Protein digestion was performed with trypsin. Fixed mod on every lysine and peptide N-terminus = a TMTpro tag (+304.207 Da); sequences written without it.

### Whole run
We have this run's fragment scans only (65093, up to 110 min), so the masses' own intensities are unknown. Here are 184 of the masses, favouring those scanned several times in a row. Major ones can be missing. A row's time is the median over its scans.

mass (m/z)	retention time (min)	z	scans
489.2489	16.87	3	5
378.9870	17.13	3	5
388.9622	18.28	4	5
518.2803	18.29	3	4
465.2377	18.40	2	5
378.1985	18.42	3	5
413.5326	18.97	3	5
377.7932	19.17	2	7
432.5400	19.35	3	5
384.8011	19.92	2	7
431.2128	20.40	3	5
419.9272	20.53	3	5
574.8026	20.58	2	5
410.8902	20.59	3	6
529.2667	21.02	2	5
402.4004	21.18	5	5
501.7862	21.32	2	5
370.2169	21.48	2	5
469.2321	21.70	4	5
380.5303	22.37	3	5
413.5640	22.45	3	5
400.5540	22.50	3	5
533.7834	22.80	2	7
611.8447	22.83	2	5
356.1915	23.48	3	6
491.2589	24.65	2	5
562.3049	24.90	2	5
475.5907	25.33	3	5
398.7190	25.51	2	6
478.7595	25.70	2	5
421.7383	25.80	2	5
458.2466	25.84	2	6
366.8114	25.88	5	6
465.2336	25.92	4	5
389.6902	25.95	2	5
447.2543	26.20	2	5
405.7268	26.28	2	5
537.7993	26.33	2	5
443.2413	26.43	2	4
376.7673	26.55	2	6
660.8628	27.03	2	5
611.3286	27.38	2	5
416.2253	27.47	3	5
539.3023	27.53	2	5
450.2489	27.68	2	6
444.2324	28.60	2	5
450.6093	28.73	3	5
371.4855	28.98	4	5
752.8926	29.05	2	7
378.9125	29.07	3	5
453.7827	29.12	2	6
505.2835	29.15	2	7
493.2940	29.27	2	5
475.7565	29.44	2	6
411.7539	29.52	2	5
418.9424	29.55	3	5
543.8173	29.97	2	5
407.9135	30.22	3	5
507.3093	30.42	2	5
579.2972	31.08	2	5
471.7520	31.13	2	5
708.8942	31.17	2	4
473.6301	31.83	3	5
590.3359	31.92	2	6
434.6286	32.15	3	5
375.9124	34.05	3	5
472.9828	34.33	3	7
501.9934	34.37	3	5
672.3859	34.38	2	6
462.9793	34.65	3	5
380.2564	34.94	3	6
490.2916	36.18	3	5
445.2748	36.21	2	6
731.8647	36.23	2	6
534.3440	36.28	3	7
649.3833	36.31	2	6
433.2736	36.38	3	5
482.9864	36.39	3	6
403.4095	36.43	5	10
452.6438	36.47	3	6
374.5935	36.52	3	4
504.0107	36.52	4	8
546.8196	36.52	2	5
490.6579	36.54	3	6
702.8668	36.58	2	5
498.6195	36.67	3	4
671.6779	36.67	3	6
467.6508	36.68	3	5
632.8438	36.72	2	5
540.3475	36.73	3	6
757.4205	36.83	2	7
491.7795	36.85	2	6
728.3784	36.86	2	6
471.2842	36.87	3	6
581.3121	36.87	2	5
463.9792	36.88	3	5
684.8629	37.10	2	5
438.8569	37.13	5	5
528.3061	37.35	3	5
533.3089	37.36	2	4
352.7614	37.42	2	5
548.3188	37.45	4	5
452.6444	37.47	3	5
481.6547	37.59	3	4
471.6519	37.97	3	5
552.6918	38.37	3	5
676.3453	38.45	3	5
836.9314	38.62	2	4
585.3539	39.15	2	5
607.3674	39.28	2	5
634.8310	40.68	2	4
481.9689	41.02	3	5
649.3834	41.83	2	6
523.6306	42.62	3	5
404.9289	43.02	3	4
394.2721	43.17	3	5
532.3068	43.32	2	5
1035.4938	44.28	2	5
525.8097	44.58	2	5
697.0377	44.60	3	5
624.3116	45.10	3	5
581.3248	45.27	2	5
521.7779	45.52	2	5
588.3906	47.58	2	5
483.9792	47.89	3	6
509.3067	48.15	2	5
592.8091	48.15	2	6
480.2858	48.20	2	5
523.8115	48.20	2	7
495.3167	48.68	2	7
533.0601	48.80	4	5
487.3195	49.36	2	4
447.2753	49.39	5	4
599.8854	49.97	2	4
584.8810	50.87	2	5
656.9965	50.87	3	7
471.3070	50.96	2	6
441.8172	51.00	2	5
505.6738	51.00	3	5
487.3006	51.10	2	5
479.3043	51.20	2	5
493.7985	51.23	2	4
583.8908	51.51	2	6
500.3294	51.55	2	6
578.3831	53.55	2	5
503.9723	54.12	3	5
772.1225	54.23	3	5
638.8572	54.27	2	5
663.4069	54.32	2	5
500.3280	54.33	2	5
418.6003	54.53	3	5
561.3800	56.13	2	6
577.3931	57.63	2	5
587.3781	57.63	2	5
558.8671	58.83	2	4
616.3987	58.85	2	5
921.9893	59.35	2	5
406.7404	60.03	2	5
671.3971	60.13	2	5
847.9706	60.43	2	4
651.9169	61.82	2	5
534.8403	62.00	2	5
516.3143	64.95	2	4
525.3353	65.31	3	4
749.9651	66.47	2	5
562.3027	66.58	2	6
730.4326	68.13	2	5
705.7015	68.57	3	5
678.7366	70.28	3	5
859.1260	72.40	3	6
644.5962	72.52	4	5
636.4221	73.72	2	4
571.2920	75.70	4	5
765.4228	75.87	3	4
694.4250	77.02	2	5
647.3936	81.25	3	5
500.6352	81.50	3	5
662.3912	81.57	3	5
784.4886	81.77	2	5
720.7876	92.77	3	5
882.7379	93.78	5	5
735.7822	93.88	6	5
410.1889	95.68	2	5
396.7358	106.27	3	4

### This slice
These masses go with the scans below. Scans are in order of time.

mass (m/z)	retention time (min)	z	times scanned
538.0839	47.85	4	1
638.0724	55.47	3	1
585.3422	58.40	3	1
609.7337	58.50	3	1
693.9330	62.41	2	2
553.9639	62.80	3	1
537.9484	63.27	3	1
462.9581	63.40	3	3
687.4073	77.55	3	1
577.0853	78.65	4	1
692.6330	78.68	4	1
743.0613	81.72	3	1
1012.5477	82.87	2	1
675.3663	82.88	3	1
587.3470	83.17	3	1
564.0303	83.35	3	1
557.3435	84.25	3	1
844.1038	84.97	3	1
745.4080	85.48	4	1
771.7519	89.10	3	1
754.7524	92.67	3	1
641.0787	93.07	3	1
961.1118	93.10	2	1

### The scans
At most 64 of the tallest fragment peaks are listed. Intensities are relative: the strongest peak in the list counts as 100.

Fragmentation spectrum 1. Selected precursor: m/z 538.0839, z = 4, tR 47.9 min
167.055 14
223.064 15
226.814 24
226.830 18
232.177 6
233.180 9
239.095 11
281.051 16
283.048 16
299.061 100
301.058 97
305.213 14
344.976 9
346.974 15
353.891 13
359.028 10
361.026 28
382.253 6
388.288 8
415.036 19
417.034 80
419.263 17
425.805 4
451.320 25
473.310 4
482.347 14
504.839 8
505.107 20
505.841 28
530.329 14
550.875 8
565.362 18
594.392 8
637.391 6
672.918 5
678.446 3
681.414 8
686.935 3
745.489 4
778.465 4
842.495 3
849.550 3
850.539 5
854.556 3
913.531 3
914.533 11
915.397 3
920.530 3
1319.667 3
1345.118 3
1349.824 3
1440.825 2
Ion assignments: 451.320 is y1 | 681.414 is y3 | 778.465 is y4 | 425.805 is b2 2+ | 482.347 is b3 2+ | 550.875 is b4 2+ | 594.392 is b5 2+ | 305.213 is tag ion
Top hit: KILHSPSPTEK, 90%

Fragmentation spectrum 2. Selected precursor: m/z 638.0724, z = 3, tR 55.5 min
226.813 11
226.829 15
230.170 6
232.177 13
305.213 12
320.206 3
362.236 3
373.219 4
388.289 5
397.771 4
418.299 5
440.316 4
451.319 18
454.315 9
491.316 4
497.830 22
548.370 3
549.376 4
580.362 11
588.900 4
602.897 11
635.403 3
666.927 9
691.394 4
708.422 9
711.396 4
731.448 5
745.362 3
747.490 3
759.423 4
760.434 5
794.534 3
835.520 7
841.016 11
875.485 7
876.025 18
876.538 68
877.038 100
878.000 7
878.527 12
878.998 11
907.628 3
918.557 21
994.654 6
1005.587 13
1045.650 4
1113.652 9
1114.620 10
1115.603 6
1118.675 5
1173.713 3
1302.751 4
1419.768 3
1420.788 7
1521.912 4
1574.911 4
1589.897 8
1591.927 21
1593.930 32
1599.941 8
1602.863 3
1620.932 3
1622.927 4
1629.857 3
Ion assignments: 451.319 is y1 | 580.362 is y2 | 708.422 is y3 | 918.557 is y5 | 1005.587 is y6 | 1118.675 is y7 | 362.236 is b1 | 794.534 is b2 | 397.771 is b2 2+ | 907.628 is b3 | 454.315 is b3 2+ | 994.654 is b4 | 497.830 is b4 2+ | 602.897 is b6 2+ | 666.927 is b7 2+ | 731.448 is b8 2+ | 691.394 is y3-NH3 | 305.213 is tag ion
Top hit: GKISPLQEK, 99%

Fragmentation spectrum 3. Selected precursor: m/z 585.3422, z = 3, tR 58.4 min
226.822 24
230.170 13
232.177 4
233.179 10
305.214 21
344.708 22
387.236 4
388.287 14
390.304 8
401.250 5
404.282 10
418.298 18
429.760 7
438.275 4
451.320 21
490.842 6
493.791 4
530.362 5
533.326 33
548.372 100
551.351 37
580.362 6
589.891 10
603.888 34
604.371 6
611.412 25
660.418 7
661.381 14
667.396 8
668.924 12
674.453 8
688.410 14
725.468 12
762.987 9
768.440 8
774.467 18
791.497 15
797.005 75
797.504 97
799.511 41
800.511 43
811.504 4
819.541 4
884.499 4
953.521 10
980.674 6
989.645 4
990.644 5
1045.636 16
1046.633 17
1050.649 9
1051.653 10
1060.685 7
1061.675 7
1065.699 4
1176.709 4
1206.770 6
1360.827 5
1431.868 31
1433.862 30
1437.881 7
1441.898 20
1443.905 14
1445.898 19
Ion assignments: 451.320 is y1 | 580.362 is y2 | 667.396 is y3 | 768.440 is y4 | 953.521 is y6 | 404.282 is b1 | 551.351 is b2 | 688.410 is b3 | 344.708 is b3 2+ | 401.250 is b4 2+ | 429.760 is b5 2+ | 493.791 is b6 2+ | 660.418 is a3 | 305.214 is tag ion
Top hit: VFHLGQTSEK, 90%
Further peaks fit a co-eluting peptide: LDAGLKPK, 3+, precursor 585.38. Ions: 533.326 is b2 | 548.372 is y2 | 661.381 is b4 | 774.467 is b5 | 980.674 is y3 | 1206.770 is b6

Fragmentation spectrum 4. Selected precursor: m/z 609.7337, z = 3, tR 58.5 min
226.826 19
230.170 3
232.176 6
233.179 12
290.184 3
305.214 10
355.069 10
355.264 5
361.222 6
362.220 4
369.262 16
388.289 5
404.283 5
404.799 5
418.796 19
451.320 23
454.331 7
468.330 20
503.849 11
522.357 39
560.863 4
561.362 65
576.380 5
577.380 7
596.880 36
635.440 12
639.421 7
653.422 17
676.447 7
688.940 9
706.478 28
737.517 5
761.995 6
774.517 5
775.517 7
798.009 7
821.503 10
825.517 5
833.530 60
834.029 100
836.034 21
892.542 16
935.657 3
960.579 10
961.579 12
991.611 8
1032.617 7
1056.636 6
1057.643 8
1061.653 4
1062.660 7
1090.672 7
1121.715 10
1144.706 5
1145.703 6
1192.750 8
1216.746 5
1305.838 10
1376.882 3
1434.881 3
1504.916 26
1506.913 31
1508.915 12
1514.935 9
Ion assignments: 451.320 is y1 | 522.357 is y2 | 635.440 is y3 | 706.478 is y4 | 821.503 is y5 | 892.542 is y6 | 991.611 is y7 | 1090.672 is y8 | 737.517 is b1 | 369.262 is b1 2+ | 418.796 is b2 2+ | 935.657 is b3 | 468.330 is b3 2+ | 503.849 is b4 2+ | 1121.715 is b5 | 561.362 is b5 2+ | 1192.750 is b6 | 596.880 is b6 2+ | 1305.838 is b7 | 653.422 is b7 2+ | 1376.882 is b8 | 688.940 is b8 2+ | 305.214 is tag ion
Top hit: KVVADAIAK, 99%

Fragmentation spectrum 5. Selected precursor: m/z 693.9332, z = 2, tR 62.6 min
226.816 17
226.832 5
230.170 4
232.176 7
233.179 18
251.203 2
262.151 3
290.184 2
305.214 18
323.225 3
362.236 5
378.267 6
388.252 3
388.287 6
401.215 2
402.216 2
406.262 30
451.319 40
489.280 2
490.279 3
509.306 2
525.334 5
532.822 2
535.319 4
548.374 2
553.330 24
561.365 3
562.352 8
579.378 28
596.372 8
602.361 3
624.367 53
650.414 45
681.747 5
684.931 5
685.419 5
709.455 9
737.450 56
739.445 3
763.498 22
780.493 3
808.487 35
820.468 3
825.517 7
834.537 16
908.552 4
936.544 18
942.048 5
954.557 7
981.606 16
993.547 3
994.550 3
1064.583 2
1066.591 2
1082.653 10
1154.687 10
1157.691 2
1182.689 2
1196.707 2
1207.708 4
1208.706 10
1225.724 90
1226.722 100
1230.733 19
Ion assignments: 451.319 is y1 | 579.378 is y2 | 650.414 is y3 | 763.498 is y4 | 834.537 is y5 | 981.606 is y6 | 406.262 is b1 | 553.330 is b2 | 624.367 is b3 | 737.450 is b4 | 808.487 is b5 | 936.544 is b6 | 561.365 is y2-H2O | 562.352 is y2-NH3 | 535.319 is b2-H2O | 378.267 is a1 | 525.334 is a2 | 596.372 is a3 | 709.455 is a4 | 780.493 is a5 | 908.552 is a6 | 684.931 is prec-H2O 2+ | 685.419 is prec-NH3 2+ | 305.214 is tag ion
Top hit: TFALAQK, 99%

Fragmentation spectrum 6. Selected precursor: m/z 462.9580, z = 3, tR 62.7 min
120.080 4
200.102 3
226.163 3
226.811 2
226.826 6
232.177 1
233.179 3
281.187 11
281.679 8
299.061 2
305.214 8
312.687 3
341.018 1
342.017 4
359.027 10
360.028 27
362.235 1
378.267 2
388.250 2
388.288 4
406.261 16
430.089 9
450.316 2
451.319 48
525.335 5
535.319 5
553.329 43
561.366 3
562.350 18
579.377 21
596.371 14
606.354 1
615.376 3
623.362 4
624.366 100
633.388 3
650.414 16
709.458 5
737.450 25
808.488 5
The same neutral mass as scan 5, at another charge and at about the same time. Shared peaks include scan 5's b1, b2, b3, b4, b5, y1, y2 and y3.
Ion assignments: 451.319 is y1 | 226.163 is y1 2+ | 579.377 is y2 | 650.414 is y3 | 406.261 is b1 | 553.329 is b2 | 624.366 is b3 | 737.450 is b4 | 808.488 is b5 | 561.366 is y2-H2O | 562.350 is y2-NH3 | 281.679 is y2-NH3 2+ | 633.388 is y3-NH3 | 535.319 is b2-H2O | 606.354 is b3-H2O | 378.267 is a1 | 525.335 is a2 | 596.371 is a3 | 709.458 is a4 | 200.102 is int. AQ | 120.080 is F immonium | 305.214 is tag ion
Top hit: TFALAQK, 99%

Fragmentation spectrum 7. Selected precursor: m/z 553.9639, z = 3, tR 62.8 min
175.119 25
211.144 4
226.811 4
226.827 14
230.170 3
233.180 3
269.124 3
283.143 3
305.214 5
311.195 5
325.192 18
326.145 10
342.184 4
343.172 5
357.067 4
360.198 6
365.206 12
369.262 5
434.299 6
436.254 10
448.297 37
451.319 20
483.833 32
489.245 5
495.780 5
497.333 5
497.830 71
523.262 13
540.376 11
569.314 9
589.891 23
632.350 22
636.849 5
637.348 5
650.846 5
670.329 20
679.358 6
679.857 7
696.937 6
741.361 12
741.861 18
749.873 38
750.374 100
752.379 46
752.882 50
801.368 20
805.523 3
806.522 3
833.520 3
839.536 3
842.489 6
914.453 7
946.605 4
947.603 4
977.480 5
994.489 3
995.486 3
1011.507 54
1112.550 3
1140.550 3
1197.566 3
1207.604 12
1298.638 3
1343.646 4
Ion assignments: 175.119 is y1 | 360.198 is y3 | 523.262 is y4 | 670.329 is y5 | 801.368 is y6 | 914.453 is y7 | 1011.507 is y8 | 436.254 is b1 | 325.192 is b3 2+ | 495.780 is b6 2+ | 569.314 is b7 2+ | 650.846 is b8 2+ | 679.358 is b9 2+ | 343.172 is y3-NH3 | 994.489 is y8-NH3 | 1207.604 is y10-NH3 | 632.350 is b3-NH3 | 365.206 is b4-NH3 2+ | 842.489 is b5-NH3 | 342.184 is int. PLM | 305.214 is tag ion | 679.857 is b9 2+ isotope | 995.486 is y8-NH3 isotope
Top hit: MGRPLMFYGQR, 99%

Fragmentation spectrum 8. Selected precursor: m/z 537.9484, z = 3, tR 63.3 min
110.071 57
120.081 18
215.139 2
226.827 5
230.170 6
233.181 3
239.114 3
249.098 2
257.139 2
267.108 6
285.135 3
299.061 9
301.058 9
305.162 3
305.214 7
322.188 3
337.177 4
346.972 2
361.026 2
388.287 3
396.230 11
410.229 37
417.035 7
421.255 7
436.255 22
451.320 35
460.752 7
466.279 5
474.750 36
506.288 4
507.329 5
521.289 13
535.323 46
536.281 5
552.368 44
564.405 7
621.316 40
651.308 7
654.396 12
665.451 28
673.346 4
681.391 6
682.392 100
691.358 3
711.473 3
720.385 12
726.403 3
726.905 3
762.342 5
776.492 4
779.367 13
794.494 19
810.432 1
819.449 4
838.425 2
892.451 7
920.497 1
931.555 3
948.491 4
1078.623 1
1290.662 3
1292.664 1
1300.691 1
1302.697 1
Ion assignments: 322.188 is y2 | 421.255 is y3 | 536.281 is y4 | 651.308 is y5 | 779.367 is y6 | 892.451 is y7 | 506.288 is b2 | 621.316 is b3 | 720.385 is b4 | 305.162 is y2-NH3 | 762.342 is y6-NH3 | 120.081 is F immonium | 305.214 is tag ion
Top hit: SNDVIQDDVFR, 99%
Further peaks fit a co-eluting peptide: MVFHEITK, 3+, precursor 538.32. Ions: 451.320 is y1 | 535.323 is b2 | 552.368 is y2 | 665.451 is y3 | 682.392 is b3 | 794.494 is y4 | 819.449 is b4 | 931.555 is y5 | 948.491 is b5 | 1078.623 is y6

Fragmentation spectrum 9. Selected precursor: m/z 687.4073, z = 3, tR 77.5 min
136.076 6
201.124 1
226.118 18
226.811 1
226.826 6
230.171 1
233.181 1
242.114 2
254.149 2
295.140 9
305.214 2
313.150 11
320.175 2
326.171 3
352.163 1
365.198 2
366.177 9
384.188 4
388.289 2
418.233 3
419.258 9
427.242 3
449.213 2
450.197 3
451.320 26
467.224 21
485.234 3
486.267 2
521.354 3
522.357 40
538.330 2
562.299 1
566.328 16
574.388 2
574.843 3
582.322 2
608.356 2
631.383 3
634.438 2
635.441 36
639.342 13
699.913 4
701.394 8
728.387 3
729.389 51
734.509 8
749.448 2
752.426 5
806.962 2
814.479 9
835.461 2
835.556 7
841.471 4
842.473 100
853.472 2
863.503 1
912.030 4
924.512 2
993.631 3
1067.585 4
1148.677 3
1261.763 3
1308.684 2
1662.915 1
Ion assignments: 451.320 is y1 | 522.357 is y2 | 635.441 is y3 | 734.509 is y4 | 835.556 is y5 | 993.631 is y7 | 419.258 is b1 | 566.328 is b2 | 729.389 is b3 | 842.473 is b4 | 1067.585 is b6 | 1308.684 is b9-H2O | 538.330 is a2 | 701.394 is a3 | 814.479 is a4 | 201.124 is int. TV | 226.118 is int. PQ | 295.140 is int. PQS-H2O | 313.150 is int. PQS | 384.188 is int. PQSA | 485.234 is int. PQSAT | 136.076 is Y immonium | 305.214 is tag ion
Top hit: NFYIPQSATVIAK, 99%
Further peaks fit a co-eluting peptide: NYGITAPIDVHLMVKPVDR, 4+, precursor 687.40. Ions: 486.267 is y4 | 582.322 is b2 | 639.342 is b3 | 752.426 is b4 | 853.472 is b5 | 924.512 is b6 | 1148.677 is y7 | 1261.763 is y8

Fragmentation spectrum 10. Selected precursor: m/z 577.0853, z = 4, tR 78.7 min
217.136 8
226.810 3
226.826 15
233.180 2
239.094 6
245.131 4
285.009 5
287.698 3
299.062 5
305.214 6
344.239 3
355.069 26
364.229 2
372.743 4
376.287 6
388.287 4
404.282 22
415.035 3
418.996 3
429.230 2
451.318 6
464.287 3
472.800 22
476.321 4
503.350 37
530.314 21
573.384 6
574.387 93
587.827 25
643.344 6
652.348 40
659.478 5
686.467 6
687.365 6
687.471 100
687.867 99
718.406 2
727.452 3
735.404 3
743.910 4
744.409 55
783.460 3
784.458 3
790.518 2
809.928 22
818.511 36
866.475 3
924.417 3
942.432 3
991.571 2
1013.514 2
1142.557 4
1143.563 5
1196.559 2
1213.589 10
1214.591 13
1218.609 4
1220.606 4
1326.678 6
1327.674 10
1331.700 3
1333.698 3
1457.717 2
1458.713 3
Ion assignments: 451.318 is y1 | 372.743 is y3 2+ | 472.800 is y5 2+ | 530.314 is y6 2+ | 587.827 is y7 2+ | 652.348 is y8 2+ | 687.867 is y9 2+ | 744.409 is y10 2+ | 809.928 is y11 2+ | 866.475 is y12 2+ | 404.282 is b1 | 503.350 is b2 | 574.387 is b3 | 687.471 is b4 | 818.511 is b5 | 727.452 is y3-NH3 | 364.229 is y3-NH3 2+ | 464.287 is y5-NH3 2+ | 643.344 is y8-H2O 2+ | 735.404 is y10-H2O 2+ | 376.287 is a1 | 659.478 is a4 | 790.518 is a5 | 217.136 is int. LM-CO | 245.131 is int. LM | 305.214 is tag ion
Top hit: VVALMLAEDDSIHRK, 99%

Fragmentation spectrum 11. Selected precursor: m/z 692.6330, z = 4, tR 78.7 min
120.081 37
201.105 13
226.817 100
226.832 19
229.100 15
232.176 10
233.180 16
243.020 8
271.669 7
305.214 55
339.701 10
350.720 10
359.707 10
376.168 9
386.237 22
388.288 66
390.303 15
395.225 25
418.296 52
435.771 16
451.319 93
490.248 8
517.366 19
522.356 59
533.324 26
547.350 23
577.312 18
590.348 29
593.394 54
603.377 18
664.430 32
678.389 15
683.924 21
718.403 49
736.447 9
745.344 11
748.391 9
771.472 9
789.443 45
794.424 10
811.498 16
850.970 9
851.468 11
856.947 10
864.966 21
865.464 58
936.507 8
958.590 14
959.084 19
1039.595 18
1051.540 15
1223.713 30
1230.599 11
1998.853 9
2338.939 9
Ion assignments: 451.319 is y1 | 522.356 is y2 | 593.394 is y3 | 664.430 is y4 | 811.498 is y5 | 1039.595 is y7 | 736.447 is y8 2+ | 418.296 is b1 | 533.324 is b2 | 590.348 is b3 | 718.403 is b4 | 789.443 is b5 | 936.507 is b6 | 1051.540 is b7 | 864.966 is b10 2+ | 390.303 is a1 | 201.105 is int. PM-CO | 229.100 is int. PM | 376.168 is int. PMF | 547.350 is int. NK | 678.389 is int. MNK | 120.081 is F immonium | 305.214 is tag ion
Top hit: IN[Deamidated]GQAFDMNKPMFAAAK, 99%

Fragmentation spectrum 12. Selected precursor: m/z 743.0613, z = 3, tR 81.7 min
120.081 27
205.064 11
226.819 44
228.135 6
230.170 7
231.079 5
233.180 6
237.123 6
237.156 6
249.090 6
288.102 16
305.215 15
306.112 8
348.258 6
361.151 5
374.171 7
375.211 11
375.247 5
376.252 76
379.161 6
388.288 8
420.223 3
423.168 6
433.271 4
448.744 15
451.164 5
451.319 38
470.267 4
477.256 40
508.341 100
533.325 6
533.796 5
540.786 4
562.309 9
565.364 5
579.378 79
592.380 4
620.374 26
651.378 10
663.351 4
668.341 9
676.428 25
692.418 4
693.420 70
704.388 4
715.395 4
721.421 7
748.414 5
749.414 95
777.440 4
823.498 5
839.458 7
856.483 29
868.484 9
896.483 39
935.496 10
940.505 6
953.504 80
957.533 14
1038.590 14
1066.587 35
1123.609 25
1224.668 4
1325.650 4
Ion assignments: 451.319 is y1 | 508.341 is y2 | 579.378 is y3 | 693.420 is y4 | 856.483 is y5 | 957.533 is y6 | 376.252 is b1 | 620.374 is b3 | 749.414 is b4 | 896.483 is b5 | 953.504 is b6 | 1066.587 is b7 | 1123.609 is b8 | 839.458 is y5-NH3 | 940.505 is y6-NH3 | 470.267 is y6-H2O 2+ | 935.496 is b6-H2O | 348.258 is a1 | 592.380 is a3 | 721.421 is a4 | 868.484 is a5 | 1038.590 is a7 | 205.064 is int. GM[Oxidation] | 228.135 is int. GLG | 231.079 is int. M[Oxidation]T-H2O | 249.090 is int. M[Oxidation]T | 288.102 is int. GM[Oxidation]T-H2O | 306.112 is int. GM[Oxidation]T | 361.151 is int. TYN-H2O | 374.171 is int. PFE | 379.161 is int. TYN | 120.081 is F immonium | 305.215 is tag ion
Top hit: APFEFGLGM[Oxidation]TYNAGK, 99%

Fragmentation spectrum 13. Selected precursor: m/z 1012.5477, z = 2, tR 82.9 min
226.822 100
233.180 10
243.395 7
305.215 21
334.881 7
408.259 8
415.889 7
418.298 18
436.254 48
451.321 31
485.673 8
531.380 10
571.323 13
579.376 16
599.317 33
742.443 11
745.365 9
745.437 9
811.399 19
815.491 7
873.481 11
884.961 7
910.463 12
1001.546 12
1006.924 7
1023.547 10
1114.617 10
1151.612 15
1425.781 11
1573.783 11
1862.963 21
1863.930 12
Ion assignments: 451.321 is y1 | 579.376 is y2 | 742.443 is y3 | 873.481 is y4 | 1001.546 is y5 | 1114.617 is y6 | 1425.781 is y9 | 436.254 is b1 | 599.317 is b2 | 811.399 is b4 | 910.463 is b5 | 1023.547 is b6 | 1151.612 is b7 | 1573.783 is b10 | 408.259 is a1 | 571.323 is a2 | 305.215 is tag ion
Top hit: MYPDVLQMYQK, 99%

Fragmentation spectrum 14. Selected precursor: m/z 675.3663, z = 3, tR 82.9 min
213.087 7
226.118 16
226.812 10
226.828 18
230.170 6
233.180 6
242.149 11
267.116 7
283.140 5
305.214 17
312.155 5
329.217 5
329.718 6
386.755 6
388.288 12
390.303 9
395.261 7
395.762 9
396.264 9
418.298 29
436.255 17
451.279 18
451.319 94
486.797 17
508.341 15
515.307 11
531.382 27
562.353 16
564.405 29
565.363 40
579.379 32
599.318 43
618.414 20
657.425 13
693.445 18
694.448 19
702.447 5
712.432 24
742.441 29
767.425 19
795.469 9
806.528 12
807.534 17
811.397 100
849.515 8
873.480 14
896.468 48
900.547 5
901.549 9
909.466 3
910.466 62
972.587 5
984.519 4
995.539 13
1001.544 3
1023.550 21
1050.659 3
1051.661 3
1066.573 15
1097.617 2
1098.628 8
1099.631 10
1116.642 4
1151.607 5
Same neutral mass as scan 13, at another charge and at about the same time. The peaks in common include that scan's b5, b6, b7, y1, y2, y3, y4 and y5.
Ion assignments: 451.319 is y1 | 579.379 is y2 | 742.441 is y3 | 873.480 is y4 | 1001.544 is y5 | 436.255 is b1 | 599.318 is b2 | 811.397 is b4 | 910.466 is b5 | 1023.550 is b6 | 1151.607 is b7 | 562.353 is y2-NH3 | 984.519 is y5-NH3 | 213.087 is int. PD | 242.149 is int. LQ | 312.155 is int. PDV | 305.214 is tag ion
Top hit: MYPDVLQMYQK, 99%
Further peaks fit a co-eluting peptide: ILSGPQAGSVLELK, 3+, precursor 674.08. Ions: 531.382 is b2 | 564.405 is y2 | 618.414 is b3 | 693.445 is y3 | 806.528 is y4 | 900.547 is b6

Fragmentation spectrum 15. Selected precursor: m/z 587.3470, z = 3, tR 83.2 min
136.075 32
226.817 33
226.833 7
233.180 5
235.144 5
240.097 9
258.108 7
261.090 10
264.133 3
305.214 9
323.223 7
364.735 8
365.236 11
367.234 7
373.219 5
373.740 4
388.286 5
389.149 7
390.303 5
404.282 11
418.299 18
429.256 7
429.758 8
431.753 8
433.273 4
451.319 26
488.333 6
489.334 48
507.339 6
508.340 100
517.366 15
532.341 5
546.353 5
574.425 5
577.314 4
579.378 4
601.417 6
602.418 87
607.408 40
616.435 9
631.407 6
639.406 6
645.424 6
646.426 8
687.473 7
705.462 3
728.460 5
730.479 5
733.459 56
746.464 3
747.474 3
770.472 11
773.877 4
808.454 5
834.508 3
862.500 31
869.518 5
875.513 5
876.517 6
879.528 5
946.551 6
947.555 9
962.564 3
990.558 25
Ion assignments: 451.319 is y1 | 508.340 is y2 | 607.408 is y3 | 770.472 is y4 | 418.299 is b1 | 489.334 is b2 | 602.418 is b3 | 733.459 is b4 | 862.500 is b5 | 990.558 is b6 | 390.303 is a1 | 574.425 is a3 | 705.462 is a4 | 834.508 is a5 | 962.564 is a6 | 240.097 is int. EQ-H2O | 258.108 is int. EQ | 261.090 is int. ME | 389.149 is int. MEQ | 136.075 is Y immonium | 305.214 is tag ion
Top hit: LAIMEQYVGK, 99%

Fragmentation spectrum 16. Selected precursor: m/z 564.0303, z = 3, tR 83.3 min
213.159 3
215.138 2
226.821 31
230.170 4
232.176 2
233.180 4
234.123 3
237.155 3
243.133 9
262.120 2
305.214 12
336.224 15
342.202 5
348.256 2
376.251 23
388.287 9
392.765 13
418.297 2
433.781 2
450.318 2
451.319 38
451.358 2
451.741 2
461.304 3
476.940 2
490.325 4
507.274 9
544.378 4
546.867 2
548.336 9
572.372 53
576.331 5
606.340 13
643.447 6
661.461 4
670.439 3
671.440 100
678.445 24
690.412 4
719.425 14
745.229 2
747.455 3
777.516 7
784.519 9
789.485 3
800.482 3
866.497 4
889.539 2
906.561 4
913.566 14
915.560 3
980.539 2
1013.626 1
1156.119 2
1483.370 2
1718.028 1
Ion assignments: 451.319 is y1 | 678.445 is y3 | 777.516 is y4 | 906.561 is y5 | 376.251 is b1 | 572.372 is b3 | 671.440 is b4 | 784.519 is b5 | 913.566 is b6 | 548.336 is y2-NH3 | 348.256 is a1 | 544.378 is a3 | 643.447 is a4 | 213.159 is int. VI | 215.138 is int. IE-CO | 243.133 is int. IE | 342.202 is int. VIE | 305.214 is tag ion
Top hit: APVVIEVLNK, 99%

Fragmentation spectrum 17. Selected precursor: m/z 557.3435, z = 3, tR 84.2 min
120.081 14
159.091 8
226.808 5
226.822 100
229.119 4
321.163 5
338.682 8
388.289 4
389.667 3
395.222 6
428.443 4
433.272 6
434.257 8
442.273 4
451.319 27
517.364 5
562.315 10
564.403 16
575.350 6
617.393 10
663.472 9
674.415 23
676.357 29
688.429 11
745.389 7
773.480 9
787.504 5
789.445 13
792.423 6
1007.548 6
Ion assignments: 451.319 is y1 | 564.403 is y2 | 663.472 is y3 | 434.257 is b1 | 562.315 is b2 | 676.357 is b3 | 789.445 is b4 | 1007.548 is b6 | 120.081 is F immonium
Top hit: EQNIFAVLK, 99%

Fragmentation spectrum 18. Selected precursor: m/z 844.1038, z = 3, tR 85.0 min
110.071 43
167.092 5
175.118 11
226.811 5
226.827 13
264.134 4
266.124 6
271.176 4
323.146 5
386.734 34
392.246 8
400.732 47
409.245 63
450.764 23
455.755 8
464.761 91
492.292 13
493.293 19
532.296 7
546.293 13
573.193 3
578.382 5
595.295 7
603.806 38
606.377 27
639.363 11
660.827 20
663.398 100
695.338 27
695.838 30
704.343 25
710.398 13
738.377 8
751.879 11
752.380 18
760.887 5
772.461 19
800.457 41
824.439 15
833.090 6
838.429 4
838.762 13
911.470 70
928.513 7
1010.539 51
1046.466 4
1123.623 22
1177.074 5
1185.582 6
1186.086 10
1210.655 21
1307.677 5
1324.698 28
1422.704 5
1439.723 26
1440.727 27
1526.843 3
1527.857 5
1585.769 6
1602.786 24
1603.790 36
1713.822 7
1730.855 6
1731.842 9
Ion assignments: 175.118 is y1 | 492.292 is y4 | 639.363 is y5 | 710.398 is y6 | 824.439 is y7 | 911.470 is y8 | 1010.539 is y9 | 1123.623 is y10 | 1210.655 is y11 | 1324.698 is y12 | 1439.723 is y13 | 1602.786 is y14 | 1730.855 is y15 | 392.246 is b1 | 493.293 is b2 | 606.377 is b3 | 663.398 is b4 | 800.457 is b5 | 400.732 is b5 2+ | 928.513 is b6 | 464.761 is b6 2+ | 546.293 is b7 2+ | 603.806 is b8 2+ | 660.827 is b9 2+ | 704.343 is b10 2+ | 760.887 is b11 2+ | 271.176 is y2-NH3 | 1307.677 is y12-NH3 | 1422.704 is y13-NH3 | 1585.769 is y14-NH3 | 1713.822 is y15-NH3 | 455.755 is b6-H2O 2+ | 595.295 is b8-NH3 2+ | 695.338 is b10-H2O 2+ | 751.879 is b11-H2O 2+ | 578.382 is a3 | 772.461 is a5 | 838.429 is prec-NH3 3+ | 266.124 is int. HQ | 323.146 is int. GHQ | 110.071 is H immonium | 695.838 is b10-H2O 2+ isotope | 752.380 is b11-H2O 2+ isotope | 838.762 is prec-NH3 3+ isotope | 1440.727 is y13 isotope | 1603.790 is y14 isotope
Top hit: STLGHQYDNSLVSNAFGFLR, 99%

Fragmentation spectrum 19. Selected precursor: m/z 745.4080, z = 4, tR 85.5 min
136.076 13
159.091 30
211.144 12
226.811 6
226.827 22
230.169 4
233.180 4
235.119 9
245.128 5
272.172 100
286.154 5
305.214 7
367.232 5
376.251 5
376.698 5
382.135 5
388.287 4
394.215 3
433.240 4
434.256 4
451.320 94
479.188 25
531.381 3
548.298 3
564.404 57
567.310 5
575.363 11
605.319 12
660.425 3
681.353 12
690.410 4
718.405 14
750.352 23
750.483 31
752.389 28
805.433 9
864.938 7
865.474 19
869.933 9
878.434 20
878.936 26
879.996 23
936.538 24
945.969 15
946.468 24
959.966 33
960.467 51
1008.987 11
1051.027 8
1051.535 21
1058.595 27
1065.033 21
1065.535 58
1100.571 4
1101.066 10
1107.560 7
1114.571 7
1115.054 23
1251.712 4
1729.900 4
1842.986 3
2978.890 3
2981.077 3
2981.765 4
Ion assignments: 451.320 is y1 | 564.404 is y2 | 750.483 is y3 | 434.256 is b1 | 548.298 is b2 | 605.319 is b3 | 718.405 is b4 | 805.433 is b5 | 878.434 is b13 2+ | 959.966 is b14 2+ | 1065.033 is b16 2+ | 1114.571 is b17 2+ | 367.232 is y3-NH3 2+ | 690.410 is a4 | 136.076 is Y immonium | 159.091 is W immonium | 305.214 is tag ion | 878.936 is b13 2+ isotope | 960.467 is b14 2+ isotope | 1065.535 is b16 2+ isotope
Top hit: ENGISYEFGRPNSYPLVWIK picked at isotope +1, 99%

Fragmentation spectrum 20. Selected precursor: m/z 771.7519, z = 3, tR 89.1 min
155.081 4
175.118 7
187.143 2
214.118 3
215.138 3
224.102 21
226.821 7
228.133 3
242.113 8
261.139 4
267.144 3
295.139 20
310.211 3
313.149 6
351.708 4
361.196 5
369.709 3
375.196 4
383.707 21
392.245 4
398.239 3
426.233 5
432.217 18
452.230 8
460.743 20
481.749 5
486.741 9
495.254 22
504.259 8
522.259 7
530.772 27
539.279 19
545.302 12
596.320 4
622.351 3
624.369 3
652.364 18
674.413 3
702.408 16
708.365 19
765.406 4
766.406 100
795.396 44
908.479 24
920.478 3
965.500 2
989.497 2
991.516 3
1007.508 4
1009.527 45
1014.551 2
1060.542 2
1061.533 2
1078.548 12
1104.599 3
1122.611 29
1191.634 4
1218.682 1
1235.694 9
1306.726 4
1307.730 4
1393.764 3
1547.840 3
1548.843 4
Ion assignments: 175.118 is y1 | 375.196 is y3 | 432.217 is y4 | 545.302 is y5 | 708.365 is y6 | 795.396 is y7 | 908.479 is y8 | 1009.527 is y9 | 1122.611 is y10 | 1235.694 is y11 | 1306.726 is y12 | 1393.764 is y13 | 1547.840 is y15 | 392.245 is b1 | 539.279 is b2 | 652.364 is b3 | 766.406 is b4 | 920.478 is b6 | 1007.508 is b7 | 1078.548 is b8 | 1191.634 is b9 | 991.516 is y9-H2O | 1104.599 is y10-H2O | 702.408 is b4-CH4SO | 989.497 is b7-H2O | 1014.551 is b8-CH4SO | 1060.542 is b8-H2O | 624.369 is a3 | 155.081 is int. PG | 187.143 is int. LT-CO | 215.138 is int. LT | 224.102 is int. PGS-H2O | 228.133 is int. LN | 242.113 is int. PGS | 313.149 is int. PGSA | 426.233 is int. PGSAL | 1307.730 is y12 isotope | 1548.843 is y15 isotope
Top hit: SM[Oxidation]LNPGSALLTLSYLGAER, 99%

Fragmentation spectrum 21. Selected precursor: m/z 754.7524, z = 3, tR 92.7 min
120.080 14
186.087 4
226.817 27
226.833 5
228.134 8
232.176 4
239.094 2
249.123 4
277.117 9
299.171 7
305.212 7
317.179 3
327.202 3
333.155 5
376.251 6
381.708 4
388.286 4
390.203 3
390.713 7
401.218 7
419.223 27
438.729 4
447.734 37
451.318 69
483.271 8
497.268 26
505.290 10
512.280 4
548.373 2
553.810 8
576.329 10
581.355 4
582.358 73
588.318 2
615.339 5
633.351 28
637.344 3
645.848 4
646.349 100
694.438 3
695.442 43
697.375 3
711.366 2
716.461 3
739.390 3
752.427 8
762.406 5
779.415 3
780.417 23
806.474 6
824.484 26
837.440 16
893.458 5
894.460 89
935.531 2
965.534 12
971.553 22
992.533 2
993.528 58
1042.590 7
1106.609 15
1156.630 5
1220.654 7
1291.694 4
Ion assignments: 451.318 is y1 | 582.358 is y2 | 695.442 is y3 | 824.484 is y4 | 971.553 is y5 | 1042.590 is y6 | 1156.630 is y7 | 376.251 is b1 | 505.290 is b2 | 576.329 is b3 | 633.351 is b4 | 780.417 is b5 | 837.440 is b6 | 894.460 is b7 | 993.528 is b8 | 1106.609 is b9 | 1220.654 is b10 | 1291.694 is b11 | 806.474 is y4-H2O | 615.339 is b4-H2O | 762.406 is b5-H2O | 752.427 is a5 | 965.534 is a8 | 186.087 is int. NA | 228.134 is int. LN | 249.123 is int. FE-CO | 277.117 is int. FE | 299.171 is int. LNA | 327.202 is int. VLN | 333.155 is int. NAF | 390.203 is int. FEL | 120.080 is F immonium | 305.212 is tag ion
Top hit: AEAGFGGVLNAFELMK, 99%

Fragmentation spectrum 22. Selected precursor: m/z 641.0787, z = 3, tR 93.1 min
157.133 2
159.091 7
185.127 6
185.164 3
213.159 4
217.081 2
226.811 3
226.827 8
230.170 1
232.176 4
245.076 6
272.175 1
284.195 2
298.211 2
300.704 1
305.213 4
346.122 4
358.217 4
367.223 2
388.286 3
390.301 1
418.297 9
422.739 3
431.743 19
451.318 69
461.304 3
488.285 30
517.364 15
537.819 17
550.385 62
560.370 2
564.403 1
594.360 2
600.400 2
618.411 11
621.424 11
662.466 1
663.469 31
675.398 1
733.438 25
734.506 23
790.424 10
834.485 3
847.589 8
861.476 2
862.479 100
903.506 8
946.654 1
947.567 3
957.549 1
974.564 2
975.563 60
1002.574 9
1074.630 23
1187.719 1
Ion assignments: 451.318 is y1 | 550.385 is y2 | 663.469 is y3 | 734.506 is y4 | 847.589 is y5 | 946.654 is y6 | 418.297 is b1 | 517.364 is b2 | 618.411 is b3 | 733.438 is b4 | 862.479 is b5 | 975.563 is b6 | 1074.630 is b7 | 1187.719 is b8 | 600.400 is b3-H2O | 957.549 is b6-H2O | 390.301 is a1 | 834.485 is a5 | 947.567 is a6 | 157.133 is int. IA-CO | 185.127 is int. IA | 185.164 is int. LV-CO | 213.159 is int. LV | 217.081 is int. TD | 245.076 is int. DE | 284.195 is int. VIA | 298.211 is int. IAL | 346.122 is int. TDE | 305.213 is tag ion
Top hit: LVTDELVIALVK, 99%
Further peaks fit a co-eluting peptide: GVVDDLVWLGLK, 3+, precursor 641.39. Ions: 461.304 is b2 | 560.370 is b3 | 564.403 is y2 | 621.424 is y3 | 675.398 is b4 | 790.424 is b5 | 903.506 is b6 | 1002.574 is b7

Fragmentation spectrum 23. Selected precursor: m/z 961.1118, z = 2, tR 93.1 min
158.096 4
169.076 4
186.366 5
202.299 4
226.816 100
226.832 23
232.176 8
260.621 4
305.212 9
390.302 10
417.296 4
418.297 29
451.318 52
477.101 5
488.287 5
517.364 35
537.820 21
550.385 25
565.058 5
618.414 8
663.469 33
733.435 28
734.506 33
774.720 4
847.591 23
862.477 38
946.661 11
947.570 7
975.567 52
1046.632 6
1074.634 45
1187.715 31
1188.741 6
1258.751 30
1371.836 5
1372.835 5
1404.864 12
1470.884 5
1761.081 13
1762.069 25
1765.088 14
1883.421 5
Same neutral mass as scan 22, in a different charge state and at about the same time. Shared peaks include scan 22's b7, b8, y1, y2, y3, y4, y5 and y6.
Ion assignments: 451.318 is y1 | 550.385 is y2 | 663.469 is y3 | 734.506 is y4 | 847.591 is y5 | 946.661 is y6 | 1404.864 is y10 | 418.297 is b1 | 517.364 is b2 | 618.414 is b3 | 733.435 is b4 | 862.477 is b5 | 975.567 is b6 | 1074.634 is b7 | 1187.715 is b8 | 1258.751 is b9 | 1371.836 is b10 | 390.302 is a1 | 947.570 is a6 | 1046.632 is a7 | 305.212 is tag ion | 1372.835 is b10 isotope
Top hit: LVTDELVIALVK, 99%

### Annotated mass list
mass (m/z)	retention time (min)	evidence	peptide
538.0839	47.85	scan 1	KILHSPSPTEK
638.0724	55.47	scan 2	GKISPLQEK
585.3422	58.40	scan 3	VFHLGQTSEK
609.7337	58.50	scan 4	KVVADAIAK
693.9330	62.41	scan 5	TFALAQK
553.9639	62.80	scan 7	MGRPLMFYGQR
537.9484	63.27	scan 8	SNDVIQDDVFR
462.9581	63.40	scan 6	TFALAQK
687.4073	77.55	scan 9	NFYIPQSATVIAK
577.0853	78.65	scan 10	VVALMLAEDDSIHRK
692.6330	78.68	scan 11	IN[Deamidated]GQAFDMNKPMFAAAK
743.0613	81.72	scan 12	APFEFGLGM[Oxidation]TYNAGK
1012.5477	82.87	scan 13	MYPDVLQMYQK
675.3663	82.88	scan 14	MYPDVLQMYQK
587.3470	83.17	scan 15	LAIMEQYVGK
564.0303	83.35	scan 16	APVVIEVLNK
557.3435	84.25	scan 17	EQNIFAVLK
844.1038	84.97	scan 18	STLGHQYDNSLVSNAFGFLR
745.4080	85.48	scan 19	ENGISYEFGRPNSYPLVWIK picked at isotope +1
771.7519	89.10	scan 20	SM[Oxidation]LNPGSALLTLSYLGAER
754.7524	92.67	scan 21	AEAGFGGVLNAFELMK
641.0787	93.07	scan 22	LVTDELVIALVK
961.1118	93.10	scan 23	LVTDELVIALVK